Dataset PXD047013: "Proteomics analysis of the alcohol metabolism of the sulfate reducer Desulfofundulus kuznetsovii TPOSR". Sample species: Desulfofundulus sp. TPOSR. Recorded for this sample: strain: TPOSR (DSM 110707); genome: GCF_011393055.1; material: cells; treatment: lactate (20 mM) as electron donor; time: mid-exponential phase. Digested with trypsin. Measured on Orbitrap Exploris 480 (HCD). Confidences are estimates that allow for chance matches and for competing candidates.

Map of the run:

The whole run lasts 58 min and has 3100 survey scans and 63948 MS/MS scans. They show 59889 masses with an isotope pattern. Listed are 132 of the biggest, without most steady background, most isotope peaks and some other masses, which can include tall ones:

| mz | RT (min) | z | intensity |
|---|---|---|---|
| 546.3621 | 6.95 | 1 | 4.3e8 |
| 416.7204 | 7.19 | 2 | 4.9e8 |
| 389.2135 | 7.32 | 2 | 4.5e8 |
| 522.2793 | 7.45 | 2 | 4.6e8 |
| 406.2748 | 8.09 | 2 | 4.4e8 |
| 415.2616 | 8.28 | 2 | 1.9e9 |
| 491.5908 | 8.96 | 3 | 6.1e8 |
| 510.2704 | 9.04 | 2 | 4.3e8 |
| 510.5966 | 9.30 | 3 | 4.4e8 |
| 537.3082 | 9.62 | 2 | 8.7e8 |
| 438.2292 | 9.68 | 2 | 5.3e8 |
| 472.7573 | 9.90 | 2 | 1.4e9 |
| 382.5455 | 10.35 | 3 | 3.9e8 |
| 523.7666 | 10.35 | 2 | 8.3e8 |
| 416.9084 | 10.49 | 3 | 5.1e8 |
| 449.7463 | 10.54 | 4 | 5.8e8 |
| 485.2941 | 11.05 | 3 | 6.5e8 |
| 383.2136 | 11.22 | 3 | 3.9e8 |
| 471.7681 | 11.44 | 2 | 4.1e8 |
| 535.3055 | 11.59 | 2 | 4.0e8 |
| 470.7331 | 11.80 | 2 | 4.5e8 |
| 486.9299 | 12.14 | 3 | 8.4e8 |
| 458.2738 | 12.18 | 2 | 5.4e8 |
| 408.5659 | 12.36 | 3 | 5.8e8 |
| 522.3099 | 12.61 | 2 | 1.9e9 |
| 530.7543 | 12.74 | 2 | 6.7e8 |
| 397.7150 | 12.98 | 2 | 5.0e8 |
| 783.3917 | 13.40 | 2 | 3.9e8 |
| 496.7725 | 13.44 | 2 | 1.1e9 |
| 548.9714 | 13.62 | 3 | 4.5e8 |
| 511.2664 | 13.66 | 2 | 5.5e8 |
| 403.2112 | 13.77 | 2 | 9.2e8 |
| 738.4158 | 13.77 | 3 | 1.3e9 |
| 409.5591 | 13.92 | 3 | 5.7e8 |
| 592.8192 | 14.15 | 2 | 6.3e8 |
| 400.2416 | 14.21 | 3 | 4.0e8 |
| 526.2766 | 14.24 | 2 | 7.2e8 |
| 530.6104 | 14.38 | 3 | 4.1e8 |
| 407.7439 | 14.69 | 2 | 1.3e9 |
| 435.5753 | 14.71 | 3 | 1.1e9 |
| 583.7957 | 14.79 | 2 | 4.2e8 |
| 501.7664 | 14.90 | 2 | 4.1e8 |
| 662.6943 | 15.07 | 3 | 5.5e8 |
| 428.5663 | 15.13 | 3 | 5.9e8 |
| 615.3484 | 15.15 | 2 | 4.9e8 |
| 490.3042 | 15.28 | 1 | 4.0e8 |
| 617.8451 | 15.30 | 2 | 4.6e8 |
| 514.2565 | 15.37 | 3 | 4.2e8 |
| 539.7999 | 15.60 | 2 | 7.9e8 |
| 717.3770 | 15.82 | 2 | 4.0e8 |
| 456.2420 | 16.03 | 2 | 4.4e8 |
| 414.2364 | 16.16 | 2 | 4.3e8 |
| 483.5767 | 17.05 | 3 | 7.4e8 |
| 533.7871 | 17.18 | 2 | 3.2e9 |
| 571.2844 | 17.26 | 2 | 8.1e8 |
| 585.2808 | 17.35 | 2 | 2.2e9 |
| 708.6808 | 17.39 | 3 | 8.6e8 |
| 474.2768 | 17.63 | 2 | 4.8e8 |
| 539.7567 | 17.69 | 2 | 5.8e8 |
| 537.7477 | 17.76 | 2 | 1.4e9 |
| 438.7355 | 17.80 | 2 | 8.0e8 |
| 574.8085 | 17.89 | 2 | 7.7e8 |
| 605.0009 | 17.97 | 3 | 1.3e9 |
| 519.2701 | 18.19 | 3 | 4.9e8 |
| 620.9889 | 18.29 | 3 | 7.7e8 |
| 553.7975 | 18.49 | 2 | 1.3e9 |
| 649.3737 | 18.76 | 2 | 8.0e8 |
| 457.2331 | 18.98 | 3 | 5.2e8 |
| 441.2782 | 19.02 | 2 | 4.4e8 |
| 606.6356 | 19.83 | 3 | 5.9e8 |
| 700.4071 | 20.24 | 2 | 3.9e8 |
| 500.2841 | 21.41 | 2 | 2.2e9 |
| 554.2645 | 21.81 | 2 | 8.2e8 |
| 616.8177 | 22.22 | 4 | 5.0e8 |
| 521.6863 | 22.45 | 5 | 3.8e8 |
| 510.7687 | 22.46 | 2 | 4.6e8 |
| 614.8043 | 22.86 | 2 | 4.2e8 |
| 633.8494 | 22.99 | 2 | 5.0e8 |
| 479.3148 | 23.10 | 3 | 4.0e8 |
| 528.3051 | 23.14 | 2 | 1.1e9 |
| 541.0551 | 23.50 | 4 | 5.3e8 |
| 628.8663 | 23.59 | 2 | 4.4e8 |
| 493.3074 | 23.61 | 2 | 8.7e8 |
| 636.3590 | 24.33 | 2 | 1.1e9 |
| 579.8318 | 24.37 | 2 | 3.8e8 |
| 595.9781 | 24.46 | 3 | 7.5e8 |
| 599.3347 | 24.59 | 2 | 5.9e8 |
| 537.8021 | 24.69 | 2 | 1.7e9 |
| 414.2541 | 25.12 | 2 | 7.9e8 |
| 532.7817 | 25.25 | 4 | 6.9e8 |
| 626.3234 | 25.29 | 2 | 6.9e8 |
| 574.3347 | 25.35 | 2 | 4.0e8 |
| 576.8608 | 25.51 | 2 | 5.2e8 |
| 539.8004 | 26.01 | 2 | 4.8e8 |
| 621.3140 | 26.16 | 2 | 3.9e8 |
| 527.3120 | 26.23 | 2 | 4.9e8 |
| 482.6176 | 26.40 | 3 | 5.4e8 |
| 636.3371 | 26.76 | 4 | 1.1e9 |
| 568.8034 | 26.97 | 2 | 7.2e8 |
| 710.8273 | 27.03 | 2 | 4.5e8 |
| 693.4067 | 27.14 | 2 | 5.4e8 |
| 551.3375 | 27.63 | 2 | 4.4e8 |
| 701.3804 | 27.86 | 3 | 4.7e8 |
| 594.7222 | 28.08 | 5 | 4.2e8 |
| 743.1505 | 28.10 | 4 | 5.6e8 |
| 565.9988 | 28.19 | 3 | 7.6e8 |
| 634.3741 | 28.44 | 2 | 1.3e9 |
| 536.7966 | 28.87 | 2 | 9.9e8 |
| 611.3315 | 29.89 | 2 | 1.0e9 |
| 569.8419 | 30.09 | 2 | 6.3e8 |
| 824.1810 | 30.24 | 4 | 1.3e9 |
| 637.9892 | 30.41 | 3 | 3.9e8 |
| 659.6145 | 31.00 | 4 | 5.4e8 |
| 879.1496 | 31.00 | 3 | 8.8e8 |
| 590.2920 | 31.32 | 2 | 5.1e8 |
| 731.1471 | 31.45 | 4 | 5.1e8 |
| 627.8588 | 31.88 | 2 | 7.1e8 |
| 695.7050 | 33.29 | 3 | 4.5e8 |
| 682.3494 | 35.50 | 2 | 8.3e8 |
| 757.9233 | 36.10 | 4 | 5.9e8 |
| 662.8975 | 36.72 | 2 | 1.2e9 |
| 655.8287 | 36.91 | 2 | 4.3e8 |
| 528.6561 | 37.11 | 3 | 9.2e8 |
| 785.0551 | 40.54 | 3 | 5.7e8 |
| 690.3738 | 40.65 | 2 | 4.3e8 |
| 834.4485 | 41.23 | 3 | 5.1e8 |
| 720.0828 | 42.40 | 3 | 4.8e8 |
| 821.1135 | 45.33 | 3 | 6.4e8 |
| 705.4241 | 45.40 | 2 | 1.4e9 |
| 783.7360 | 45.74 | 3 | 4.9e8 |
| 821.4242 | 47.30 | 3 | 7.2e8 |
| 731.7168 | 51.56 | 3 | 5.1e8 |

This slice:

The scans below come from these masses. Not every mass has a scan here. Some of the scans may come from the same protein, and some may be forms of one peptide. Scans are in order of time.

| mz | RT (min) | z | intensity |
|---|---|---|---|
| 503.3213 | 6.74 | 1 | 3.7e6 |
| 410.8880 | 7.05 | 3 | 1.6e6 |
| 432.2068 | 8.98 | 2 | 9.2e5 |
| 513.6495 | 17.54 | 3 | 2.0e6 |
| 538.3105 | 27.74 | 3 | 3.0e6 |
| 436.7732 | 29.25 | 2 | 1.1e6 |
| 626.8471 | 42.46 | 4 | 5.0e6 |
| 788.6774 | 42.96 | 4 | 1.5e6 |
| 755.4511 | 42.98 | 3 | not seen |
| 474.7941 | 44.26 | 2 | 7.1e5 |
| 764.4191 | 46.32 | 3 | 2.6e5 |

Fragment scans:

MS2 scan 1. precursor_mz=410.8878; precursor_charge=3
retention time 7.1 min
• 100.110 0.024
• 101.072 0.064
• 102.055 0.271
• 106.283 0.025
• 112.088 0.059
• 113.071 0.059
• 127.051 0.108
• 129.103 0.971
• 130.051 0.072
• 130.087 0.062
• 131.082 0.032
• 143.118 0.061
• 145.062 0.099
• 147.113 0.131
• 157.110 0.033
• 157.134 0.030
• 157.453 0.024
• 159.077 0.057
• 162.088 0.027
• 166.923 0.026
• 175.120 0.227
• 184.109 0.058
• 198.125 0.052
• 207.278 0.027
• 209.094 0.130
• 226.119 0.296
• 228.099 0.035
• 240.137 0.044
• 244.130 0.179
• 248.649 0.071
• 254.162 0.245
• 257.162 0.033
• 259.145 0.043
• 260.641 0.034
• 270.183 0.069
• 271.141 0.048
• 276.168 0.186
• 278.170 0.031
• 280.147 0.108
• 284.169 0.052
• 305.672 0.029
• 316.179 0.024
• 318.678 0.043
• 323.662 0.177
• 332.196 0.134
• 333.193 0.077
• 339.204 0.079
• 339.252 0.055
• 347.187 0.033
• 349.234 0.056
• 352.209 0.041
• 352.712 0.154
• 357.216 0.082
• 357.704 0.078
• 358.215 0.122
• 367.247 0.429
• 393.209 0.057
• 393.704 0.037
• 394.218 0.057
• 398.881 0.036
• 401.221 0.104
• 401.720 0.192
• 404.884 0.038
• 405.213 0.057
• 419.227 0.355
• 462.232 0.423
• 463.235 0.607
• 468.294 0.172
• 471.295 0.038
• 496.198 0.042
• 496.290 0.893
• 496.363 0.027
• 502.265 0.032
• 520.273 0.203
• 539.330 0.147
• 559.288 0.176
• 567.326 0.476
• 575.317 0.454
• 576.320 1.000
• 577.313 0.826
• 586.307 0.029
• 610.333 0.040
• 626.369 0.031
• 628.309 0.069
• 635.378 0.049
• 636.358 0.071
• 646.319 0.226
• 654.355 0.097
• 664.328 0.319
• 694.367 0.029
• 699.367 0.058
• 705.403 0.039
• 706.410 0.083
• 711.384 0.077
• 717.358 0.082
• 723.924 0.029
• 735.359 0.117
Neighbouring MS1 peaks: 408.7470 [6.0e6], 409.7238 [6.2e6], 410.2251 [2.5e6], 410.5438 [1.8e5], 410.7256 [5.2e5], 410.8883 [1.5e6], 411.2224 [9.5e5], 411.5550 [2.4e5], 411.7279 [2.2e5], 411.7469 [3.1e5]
Identified fragments:
147.113,y1 +K
332.196,y3 +GQ
419.227,y4 +S
520.273,y5 +T
260.641,y5 2+
664.328,y7 +SG
735.359,y8 +A
254.162,b2 +RP
367.247,b3 +L
496.290,b4 +E
248.649,b4 2+
567.326,b5 +A
284.169,b5 2+
654.355,b6 +S
711.384,b7 +G
129.103,y1-H2O
130.087,y1-NH3
257.162,y2-H2O
401.221,y4-H2O
502.265,y5-H2O
559.288,y6-H2O
280.147,y6-H2O 2+
646.319,y7-H2O
323.662,y7-H2O 2+
717.358,y8-H2O
349.234,b3-H2O
175.120,b3-H2O 2+
240.137,b4-NH3 2+
636.358,b6-H2O
318.678,b6-H2O 2+
347.187,b7-H2O 2+
339.252,a3
468.294,a4
539.330,a5
626.369,a6
404.884,prec-H2O 3+
405.213,prec-NH3 3+
101.072,Q immonium
102.055,E immonium
112.088,R-NH3 immonium
Match: RPLEASGTSGQK 99%

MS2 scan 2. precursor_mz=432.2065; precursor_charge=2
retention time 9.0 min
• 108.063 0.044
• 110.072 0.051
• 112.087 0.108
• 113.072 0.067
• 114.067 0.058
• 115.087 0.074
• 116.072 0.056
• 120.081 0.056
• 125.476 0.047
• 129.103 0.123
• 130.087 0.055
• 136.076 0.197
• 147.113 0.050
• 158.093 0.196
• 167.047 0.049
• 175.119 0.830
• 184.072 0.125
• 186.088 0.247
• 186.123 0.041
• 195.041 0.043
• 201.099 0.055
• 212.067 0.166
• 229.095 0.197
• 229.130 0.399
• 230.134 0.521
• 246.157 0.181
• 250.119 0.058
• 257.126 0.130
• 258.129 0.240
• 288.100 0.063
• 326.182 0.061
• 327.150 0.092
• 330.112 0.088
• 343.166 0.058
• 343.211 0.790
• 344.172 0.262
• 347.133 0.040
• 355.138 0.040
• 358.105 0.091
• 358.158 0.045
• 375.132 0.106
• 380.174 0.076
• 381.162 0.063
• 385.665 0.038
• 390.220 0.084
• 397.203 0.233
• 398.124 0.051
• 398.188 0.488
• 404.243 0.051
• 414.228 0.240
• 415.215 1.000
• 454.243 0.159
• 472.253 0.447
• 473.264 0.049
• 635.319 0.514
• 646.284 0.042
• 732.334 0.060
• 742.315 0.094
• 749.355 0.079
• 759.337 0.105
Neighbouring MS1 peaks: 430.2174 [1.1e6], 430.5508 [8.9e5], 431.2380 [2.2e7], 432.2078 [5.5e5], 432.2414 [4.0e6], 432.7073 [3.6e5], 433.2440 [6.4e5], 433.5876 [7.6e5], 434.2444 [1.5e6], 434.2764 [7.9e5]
Identified fragments:
175.119,y1 +R
246.157,y2 +A
343.211,y3 +P
472.253,y4 +E
635.319,y5 +Y
749.355,y6 +N
229.095,b2 +NN
158.093,y1-NH3
229.130,y2-NH3
326.182,y3-NH3
454.243,y4-H2O
732.334,y6-NH3
212.067,b2-NH3
375.132,b3-NH3
201.099,a2
112.087,R-NH3 immonium
136.076,Y immonium
Match: NNYEPAR 99%

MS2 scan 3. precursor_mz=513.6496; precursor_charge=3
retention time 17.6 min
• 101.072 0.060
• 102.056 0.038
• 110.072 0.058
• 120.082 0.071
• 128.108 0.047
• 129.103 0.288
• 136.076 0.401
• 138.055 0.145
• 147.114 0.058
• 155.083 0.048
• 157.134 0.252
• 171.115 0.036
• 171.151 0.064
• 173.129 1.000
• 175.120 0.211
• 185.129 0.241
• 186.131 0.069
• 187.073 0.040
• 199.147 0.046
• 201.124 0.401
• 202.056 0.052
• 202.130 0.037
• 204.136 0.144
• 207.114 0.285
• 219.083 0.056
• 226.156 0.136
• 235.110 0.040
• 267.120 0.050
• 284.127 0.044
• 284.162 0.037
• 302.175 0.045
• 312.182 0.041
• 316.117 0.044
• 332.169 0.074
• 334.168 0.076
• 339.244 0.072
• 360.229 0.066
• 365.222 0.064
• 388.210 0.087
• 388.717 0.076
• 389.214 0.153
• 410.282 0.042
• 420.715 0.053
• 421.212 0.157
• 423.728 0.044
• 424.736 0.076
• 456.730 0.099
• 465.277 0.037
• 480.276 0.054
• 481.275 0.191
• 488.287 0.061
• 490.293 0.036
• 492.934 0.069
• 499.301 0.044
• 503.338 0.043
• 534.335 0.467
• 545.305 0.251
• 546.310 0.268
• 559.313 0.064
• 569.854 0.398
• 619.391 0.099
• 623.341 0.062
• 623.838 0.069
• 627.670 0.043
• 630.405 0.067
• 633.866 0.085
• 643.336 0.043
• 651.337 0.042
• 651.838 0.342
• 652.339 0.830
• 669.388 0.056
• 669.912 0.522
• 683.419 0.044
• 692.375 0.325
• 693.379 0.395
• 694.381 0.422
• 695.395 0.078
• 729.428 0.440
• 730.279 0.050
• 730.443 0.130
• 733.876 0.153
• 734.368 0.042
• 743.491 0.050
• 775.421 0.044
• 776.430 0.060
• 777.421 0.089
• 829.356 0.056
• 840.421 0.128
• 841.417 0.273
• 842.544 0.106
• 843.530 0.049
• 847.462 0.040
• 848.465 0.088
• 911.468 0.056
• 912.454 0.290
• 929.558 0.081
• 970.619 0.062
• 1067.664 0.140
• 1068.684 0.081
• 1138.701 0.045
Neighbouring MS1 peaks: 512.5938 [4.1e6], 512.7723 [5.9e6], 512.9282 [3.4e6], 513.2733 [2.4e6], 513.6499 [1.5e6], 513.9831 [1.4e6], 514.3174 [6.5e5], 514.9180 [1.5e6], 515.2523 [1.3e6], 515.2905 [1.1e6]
Identified fragments:
175.120,y1 +R
503.338,y4 +KIS
729.428,y6 +PE
365.222,y6 2+
970.619,y8 +KL
1067.664,y9 +P
534.335,y9 2+
1138.701,y10 +A
569.854,y10 2+
619.391,y11 2+ +V
669.912,y12 2+ +T
201.124,b2 +TV
302.175,b3 +T
284.162,b3-H2O
630.405,b12-H2O 2+
173.129,a2
102.056,E immonium
Match: TVTVAPKLPEKISR 99%
Probably co-isolated: IAM(+15.99)FGGAGVGK, 2+, precursor 512.27. Ions: y1 147.114, b2 185.129, y2 204.136, b3 332.169, y4 360.229, y6 488.287, y7 545.305, y8 692.375

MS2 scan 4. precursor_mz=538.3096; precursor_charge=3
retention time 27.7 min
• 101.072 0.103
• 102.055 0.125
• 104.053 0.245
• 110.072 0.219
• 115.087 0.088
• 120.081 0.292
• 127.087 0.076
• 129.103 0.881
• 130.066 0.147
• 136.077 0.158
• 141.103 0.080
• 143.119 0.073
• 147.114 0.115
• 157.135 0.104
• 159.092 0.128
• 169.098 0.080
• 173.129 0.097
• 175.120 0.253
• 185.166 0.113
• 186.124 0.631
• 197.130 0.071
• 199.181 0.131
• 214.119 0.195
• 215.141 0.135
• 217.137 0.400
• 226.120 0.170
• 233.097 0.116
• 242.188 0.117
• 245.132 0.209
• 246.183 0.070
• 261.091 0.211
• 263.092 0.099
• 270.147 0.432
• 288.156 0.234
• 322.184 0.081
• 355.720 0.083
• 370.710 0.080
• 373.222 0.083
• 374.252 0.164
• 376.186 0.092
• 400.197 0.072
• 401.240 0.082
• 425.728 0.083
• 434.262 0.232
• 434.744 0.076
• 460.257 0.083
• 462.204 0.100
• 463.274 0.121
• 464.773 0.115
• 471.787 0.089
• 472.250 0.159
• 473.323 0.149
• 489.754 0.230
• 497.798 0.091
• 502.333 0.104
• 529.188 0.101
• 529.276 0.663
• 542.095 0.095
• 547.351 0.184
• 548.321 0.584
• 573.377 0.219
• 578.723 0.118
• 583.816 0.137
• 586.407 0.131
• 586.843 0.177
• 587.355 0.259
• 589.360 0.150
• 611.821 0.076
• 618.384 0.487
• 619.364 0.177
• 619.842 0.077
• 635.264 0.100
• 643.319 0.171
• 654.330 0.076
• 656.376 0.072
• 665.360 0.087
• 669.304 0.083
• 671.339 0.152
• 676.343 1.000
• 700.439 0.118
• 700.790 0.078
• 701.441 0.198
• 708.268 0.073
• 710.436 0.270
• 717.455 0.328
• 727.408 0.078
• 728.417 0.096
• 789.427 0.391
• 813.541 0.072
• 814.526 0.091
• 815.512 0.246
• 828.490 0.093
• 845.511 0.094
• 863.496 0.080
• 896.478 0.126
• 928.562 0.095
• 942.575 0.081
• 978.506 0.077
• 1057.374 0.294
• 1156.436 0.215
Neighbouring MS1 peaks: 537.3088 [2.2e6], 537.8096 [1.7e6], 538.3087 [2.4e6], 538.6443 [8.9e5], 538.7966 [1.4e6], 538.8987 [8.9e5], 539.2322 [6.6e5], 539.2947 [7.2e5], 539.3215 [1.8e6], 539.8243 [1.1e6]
Identified fragments:
147.114,y1 +K
246.183,y2 +V
434.262,y4 +TS
547.351,y5 +I
618.384,y6 +A
717.455,y7 +V
845.511,y8 +Q
942.575,y9 +P
471.787,y9 2+
242.188,b2 +LK
671.339,b5 +ENW
896.478,b7 +PQ
129.103,y1-H2O
700.439,y7-NH3
828.490,y8-NH3
463.274,y9-NH3 2+
654.330,b5-NH3
376.186,b6-NH3 2+
978.506,b8-NH3
489.754,b8-NH3 2+
101.072,Q immonium
102.055,E immonium
159.092,W immonium
Match: LKENWPQVAITSVK 99%

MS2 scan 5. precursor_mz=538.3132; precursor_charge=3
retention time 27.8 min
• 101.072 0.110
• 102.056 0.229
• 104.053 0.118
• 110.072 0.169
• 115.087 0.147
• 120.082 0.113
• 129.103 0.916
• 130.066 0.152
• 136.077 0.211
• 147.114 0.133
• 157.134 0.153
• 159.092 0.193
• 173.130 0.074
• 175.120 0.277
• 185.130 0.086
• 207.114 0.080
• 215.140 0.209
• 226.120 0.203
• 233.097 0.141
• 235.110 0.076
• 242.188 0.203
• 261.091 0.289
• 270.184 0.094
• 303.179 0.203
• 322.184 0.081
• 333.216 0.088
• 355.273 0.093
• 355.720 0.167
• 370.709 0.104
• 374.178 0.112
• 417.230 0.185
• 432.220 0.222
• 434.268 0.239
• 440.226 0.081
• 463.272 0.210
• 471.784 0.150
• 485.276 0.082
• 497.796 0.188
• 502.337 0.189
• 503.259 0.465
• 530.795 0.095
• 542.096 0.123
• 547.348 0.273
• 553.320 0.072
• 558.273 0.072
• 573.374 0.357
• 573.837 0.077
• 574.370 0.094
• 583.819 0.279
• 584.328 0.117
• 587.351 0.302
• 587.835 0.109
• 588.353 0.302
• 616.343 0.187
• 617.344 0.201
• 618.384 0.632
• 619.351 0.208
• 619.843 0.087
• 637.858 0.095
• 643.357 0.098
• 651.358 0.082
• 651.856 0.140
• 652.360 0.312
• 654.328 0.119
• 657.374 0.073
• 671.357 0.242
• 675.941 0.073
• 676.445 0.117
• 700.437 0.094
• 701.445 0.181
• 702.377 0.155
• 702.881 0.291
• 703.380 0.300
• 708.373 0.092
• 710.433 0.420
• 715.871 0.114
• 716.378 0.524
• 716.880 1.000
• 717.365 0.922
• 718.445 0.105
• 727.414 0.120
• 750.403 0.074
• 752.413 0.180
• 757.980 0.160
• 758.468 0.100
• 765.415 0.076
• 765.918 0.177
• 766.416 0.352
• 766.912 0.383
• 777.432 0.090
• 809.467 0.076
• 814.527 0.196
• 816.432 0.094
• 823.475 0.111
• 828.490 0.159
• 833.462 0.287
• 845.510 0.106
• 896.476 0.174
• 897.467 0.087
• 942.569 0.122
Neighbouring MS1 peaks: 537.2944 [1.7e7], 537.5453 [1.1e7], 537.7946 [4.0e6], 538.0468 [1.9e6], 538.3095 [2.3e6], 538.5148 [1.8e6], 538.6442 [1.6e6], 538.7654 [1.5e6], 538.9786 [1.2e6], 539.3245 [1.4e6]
The same precursor as scan 4 and at about the same time. Recurring here: that scan's b7, y1, y4, y5, y6, y8, y9 and y9 2+.
Identified fragments:
147.114,y1 +K
333.216,y3 +SV
434.268,y4 +T
547.348,y5 +I
618.384,y6 +A
845.510,y8 +QV
942.569,y9 +P
471.784,y9 2+
242.188,b2 +LK
485.276,b4 +EN
671.357,b5 +W
896.476,b7 +PQ
129.103,y1-H2O
417.230,y4-NH3
700.437,y7-NH3
828.490,y8-NH3
463.272,y9-NH3 2+
654.328,b5-NH3
750.403,b6-H2O
440.226,b7-NH3 2+
643.357,a5
101.072,Q immonium
102.056,E immonium
159.092,W immonium
Match: LKENWPQVAITSVK 90%

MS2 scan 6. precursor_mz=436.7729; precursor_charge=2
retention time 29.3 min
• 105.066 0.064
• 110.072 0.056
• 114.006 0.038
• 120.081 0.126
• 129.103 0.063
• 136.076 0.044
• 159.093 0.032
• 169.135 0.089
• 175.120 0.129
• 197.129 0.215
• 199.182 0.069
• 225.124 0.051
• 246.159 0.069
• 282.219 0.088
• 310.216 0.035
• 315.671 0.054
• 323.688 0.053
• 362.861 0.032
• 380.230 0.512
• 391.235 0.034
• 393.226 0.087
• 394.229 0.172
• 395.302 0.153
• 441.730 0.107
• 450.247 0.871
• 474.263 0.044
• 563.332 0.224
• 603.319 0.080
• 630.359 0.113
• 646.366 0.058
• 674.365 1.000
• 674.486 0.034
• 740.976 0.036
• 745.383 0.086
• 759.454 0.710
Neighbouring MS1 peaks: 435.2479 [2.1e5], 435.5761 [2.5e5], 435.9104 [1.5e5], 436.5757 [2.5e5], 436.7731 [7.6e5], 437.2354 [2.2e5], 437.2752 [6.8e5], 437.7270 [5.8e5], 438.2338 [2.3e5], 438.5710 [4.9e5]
Identified fragments:
175.120,y1 +R
246.159,y2 +A
393.226,y3 +F
450.247,y4 +G
563.332,y5 +I
646.366,y6 +T(-18.01)
323.688,y6 2+
759.454,y7 +L
380.230,y7 2+
310.216,b3 +ILT(-18.01)
199.182,a2
282.219,a3
169.135,internal-LT(-18.01)-CO
197.129,internal-LT(-18.01)
120.081,F immonium
Match: ILT(-18.01)IGFAR 90%

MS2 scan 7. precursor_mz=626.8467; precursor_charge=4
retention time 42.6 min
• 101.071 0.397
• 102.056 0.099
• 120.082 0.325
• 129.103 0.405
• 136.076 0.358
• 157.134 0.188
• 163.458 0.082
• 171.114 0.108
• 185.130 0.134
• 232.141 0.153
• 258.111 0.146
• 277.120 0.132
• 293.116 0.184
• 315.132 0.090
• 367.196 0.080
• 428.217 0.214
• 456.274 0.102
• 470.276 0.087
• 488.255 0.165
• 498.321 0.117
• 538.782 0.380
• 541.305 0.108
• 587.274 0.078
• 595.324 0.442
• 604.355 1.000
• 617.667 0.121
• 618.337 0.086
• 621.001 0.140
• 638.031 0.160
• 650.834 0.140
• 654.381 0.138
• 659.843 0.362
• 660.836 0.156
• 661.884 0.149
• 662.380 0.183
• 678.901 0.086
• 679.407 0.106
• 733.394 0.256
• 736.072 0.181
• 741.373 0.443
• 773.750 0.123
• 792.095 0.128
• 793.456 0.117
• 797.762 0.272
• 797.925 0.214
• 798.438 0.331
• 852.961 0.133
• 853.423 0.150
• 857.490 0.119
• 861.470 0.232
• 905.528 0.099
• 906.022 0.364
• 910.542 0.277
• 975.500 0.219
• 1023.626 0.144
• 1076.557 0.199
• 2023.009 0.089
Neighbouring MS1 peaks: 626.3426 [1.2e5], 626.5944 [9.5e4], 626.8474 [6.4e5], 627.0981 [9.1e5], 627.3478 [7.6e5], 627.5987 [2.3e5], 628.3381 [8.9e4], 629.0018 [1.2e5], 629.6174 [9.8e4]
Identified fragments:
232.141,y2 +GR
604.355,y5 +PFK
733.394,y6 +E
861.470,y7 +Q
975.500,y8 +N
488.255,y8 2+
1076.557,y9 +T
538.782,y9 2+
595.324,y10 2+ +L
659.843,y11 2+ +E
741.373,y12 2+ +Y
797.925,y13 2+ +I
617.667,y15 3+ +KQ
736.072,y18 3+ +ELI
797.762,y20 3+ +GQ
171.114,b2 +LG
428.217,b4 +QE
541.305,b5 +L
654.381,b6 +I
910.542,b8 +KQ
1023.626,b9 +I
650.834,y11-H2O 2+
853.423,y14-NH3 2+
258.111,internal-QE
293.116,internal-YE
315.132,internal-GQE
101.071,Q immonium
102.056,E immonium
120.082,F immonium
136.076,Y immonium
Match: LGQELIKQIYELTNQEPFKGR 99%

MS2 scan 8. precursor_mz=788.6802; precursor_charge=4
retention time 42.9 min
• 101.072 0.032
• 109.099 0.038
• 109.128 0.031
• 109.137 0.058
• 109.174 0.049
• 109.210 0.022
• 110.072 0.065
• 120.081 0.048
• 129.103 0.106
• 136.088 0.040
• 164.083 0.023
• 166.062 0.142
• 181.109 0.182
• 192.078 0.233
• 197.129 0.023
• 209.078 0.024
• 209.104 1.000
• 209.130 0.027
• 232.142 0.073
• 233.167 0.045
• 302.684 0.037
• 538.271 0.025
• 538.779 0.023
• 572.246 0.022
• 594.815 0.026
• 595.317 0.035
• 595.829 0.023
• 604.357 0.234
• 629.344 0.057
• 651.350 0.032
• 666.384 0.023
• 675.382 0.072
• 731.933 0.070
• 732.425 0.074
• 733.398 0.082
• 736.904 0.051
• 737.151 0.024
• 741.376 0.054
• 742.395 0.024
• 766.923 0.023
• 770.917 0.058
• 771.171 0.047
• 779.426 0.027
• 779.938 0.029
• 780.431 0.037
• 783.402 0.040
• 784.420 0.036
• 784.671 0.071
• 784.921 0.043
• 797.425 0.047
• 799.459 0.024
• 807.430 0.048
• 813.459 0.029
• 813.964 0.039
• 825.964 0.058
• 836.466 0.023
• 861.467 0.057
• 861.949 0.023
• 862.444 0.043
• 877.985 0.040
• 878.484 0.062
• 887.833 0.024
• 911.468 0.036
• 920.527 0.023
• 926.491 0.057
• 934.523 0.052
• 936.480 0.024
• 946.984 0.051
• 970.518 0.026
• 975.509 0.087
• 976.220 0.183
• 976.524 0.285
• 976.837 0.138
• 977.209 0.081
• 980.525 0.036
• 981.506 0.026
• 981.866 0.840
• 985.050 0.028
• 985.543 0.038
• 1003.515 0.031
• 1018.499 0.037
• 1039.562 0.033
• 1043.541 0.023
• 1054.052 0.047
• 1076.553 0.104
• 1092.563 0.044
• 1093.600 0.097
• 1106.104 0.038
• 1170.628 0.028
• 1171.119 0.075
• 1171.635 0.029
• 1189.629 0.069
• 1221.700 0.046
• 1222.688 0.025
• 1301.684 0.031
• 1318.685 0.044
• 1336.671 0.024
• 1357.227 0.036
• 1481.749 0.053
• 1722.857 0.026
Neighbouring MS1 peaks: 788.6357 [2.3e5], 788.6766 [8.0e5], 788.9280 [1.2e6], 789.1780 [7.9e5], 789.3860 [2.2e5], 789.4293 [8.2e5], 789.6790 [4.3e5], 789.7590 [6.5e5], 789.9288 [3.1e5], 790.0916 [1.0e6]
Compared with scan 7, the neutral mass is about 647.33 Da heavier. Shared peaks include scan 7's y5, y6, y7, y8, y9, y9 2+, y10 2+ and y12 2+.
Identified fragments:
232.142,y2 +GR
604.357,y5 +PFK
302.684,y5 2+
733.398,y6 +E
861.467,y7 +Q
975.509,y8 +N
1076.553,y9 +T
538.779,y9 2+
1189.629,y10 +L
595.317,y10 2+
1318.685,y11 +E
1481.749,y12 +Y
741.376,y12 2+
1722.857,y14 +QI
861.949,y14 2+
981.866,y25 3+
209.104,b2 +AH
538.271,b10 2+
594.815,b11 2+ +L
1301.684,b12 +I
651.350,b12 2+
779.426,b14 2+ +KQ
1171.635,y10-H2O
770.917,b14-NH3 2+
181.109,a2
784.420,prec-NH3 4+
101.072,Q immonium
110.072,H immonium
120.081,F immonium
784.671,prec-NH3 4+ isotope
784.921,prec-NH3 4+ 2nd isotope
862.444,y14 2+ isotope
Match: AHPADRLGQELIKQIYELTNQEPFKGR 90%

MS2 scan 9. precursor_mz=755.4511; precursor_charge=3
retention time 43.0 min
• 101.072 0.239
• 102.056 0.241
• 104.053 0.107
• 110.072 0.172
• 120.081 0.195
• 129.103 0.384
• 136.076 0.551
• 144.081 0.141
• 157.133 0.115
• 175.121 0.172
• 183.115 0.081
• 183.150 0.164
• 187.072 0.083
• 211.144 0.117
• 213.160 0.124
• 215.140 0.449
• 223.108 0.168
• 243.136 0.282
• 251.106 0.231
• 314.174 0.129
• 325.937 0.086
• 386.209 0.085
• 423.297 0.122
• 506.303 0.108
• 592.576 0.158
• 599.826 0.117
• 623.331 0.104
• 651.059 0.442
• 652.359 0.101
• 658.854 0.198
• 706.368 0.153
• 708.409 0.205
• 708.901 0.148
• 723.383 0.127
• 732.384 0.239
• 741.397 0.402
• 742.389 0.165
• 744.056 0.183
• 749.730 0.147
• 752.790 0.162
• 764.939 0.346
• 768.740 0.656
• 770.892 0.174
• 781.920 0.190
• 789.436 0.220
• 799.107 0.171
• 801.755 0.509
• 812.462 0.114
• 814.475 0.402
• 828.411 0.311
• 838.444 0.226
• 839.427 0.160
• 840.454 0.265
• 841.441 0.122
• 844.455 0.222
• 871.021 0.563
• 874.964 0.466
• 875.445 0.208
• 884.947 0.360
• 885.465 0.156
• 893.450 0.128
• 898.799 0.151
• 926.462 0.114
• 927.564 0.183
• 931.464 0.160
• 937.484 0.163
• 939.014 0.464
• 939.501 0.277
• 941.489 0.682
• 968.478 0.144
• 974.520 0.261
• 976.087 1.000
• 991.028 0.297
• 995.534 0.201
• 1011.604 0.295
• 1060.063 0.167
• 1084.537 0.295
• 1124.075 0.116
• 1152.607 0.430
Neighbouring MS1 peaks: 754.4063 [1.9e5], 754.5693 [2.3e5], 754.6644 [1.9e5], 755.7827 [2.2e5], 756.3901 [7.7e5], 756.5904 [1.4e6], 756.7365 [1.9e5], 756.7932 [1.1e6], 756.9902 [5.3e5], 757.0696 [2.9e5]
Identified fragments: -
Match: unknown

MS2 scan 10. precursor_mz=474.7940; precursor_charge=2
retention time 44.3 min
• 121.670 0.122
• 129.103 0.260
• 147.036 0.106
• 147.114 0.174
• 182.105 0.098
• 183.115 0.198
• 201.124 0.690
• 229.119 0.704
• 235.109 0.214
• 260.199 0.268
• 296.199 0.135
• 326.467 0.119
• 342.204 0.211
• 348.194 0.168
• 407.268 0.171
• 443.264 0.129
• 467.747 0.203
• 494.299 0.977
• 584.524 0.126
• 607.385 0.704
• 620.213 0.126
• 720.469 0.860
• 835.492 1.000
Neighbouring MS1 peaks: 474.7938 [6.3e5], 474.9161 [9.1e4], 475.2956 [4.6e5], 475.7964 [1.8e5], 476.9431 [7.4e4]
Identified fragments:
147.114,y1 +K
260.199,y2 +I
407.268,y3 +F
607.385,y5 +TV
720.469,y6 +I
229.119,b2 +VE
342.204,b3 +I
129.103,y1-H2O
201.124,a2
348.194,internal-TVF
Match: VEITVFIK 60%; else VIETVFIK 10%

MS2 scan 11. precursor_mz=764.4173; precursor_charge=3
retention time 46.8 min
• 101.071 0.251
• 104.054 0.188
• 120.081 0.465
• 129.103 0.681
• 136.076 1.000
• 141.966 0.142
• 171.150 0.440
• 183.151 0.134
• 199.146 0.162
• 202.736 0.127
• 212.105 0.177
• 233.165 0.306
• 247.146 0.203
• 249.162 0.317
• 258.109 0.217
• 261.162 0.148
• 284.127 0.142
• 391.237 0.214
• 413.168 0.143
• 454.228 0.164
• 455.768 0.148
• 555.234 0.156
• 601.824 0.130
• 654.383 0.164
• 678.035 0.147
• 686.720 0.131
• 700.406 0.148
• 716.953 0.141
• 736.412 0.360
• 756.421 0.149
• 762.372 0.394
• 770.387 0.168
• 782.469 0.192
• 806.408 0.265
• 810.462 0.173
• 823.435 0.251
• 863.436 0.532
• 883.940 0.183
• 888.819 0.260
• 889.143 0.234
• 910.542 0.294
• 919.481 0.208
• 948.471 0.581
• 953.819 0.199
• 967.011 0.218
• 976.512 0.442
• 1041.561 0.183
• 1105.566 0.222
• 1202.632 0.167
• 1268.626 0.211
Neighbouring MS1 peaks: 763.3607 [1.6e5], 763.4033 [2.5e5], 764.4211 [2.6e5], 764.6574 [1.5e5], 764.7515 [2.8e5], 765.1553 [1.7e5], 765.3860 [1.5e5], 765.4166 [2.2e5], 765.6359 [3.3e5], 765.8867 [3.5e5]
Relative to scan 7, the neutral mass is about 213.13 Da lighter. The peaks in common include scan 7's b6 and b8. Moved by the same mass: that scan's y5 to 391.237 (y3 here), y8 to 762.372 (y6 here), y9 to 863.436 (y7 here).
Identified fragments:
391.237,y3 +PFK
762.372,y6 +NQE
863.436,y7 +T
976.512,y8 +L
1105.566,y9 +E
1268.626,y10 +Y
654.383,b6
782.469,b7 +K
910.542,b8 +Q
455.768,b8 2+
129.103,y1-H2O
756.421,b13-H2O 2+
101.071,Q immonium
120.081,F immonium
136.076,Y immonium
Match: LGQELIKQIYELTNQEPFK 99%

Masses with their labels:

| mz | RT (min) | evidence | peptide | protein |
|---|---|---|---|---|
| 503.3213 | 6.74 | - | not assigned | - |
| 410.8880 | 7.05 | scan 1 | RPLEASGTSGQK | Maltodextrin phosphorylase (A0A1M6AL29) |
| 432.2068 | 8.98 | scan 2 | NNYEPAR | Maltodextrin phosphorylase (A0A1M6AL29) |
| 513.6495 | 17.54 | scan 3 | TVTVAPKLPEKISR | Maltodextrin phosphorylase (A0A1M6AL29) |
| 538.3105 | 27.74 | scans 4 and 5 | LKENWPQVAITSVK | Maltodextrin phosphorylase (A0A1M6AL29) |
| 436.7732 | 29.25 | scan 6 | ILT(-18.01)IGFAR | Maltodextrin phosphorylase (A0A1M6AL29) |
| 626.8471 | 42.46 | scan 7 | LGQELIKQIYELTNQEPFKGR | Maltodextrin phosphorylase (A0A1M6AL29) |
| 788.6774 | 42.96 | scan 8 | AHPADRLGQELIKQIYELTNQEPFKGR | Maltodextrin phosphorylase (A0A1M6AL29) |
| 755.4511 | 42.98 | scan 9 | not assigned | - |
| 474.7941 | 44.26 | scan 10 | VEITVFIK (uncertain) | - |
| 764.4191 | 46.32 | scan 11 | LGQELIKQIYELTNQEPFK | Maltodextrin phosphorylase (A0A1M6AL29) |

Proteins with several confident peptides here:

- Scans 1, 2, 3, 4, 5, 6, 7, 8 and 11: 8 peptides of Maltodextrin phosphorylase (SAMN02745219_00188, A0A1M6AL29, Desulfofundulus thermosubterraneus). These scans cover residues 6-19, 494-501, 538-564, 592-603, 717-723 and 732-745 of its 867 residues.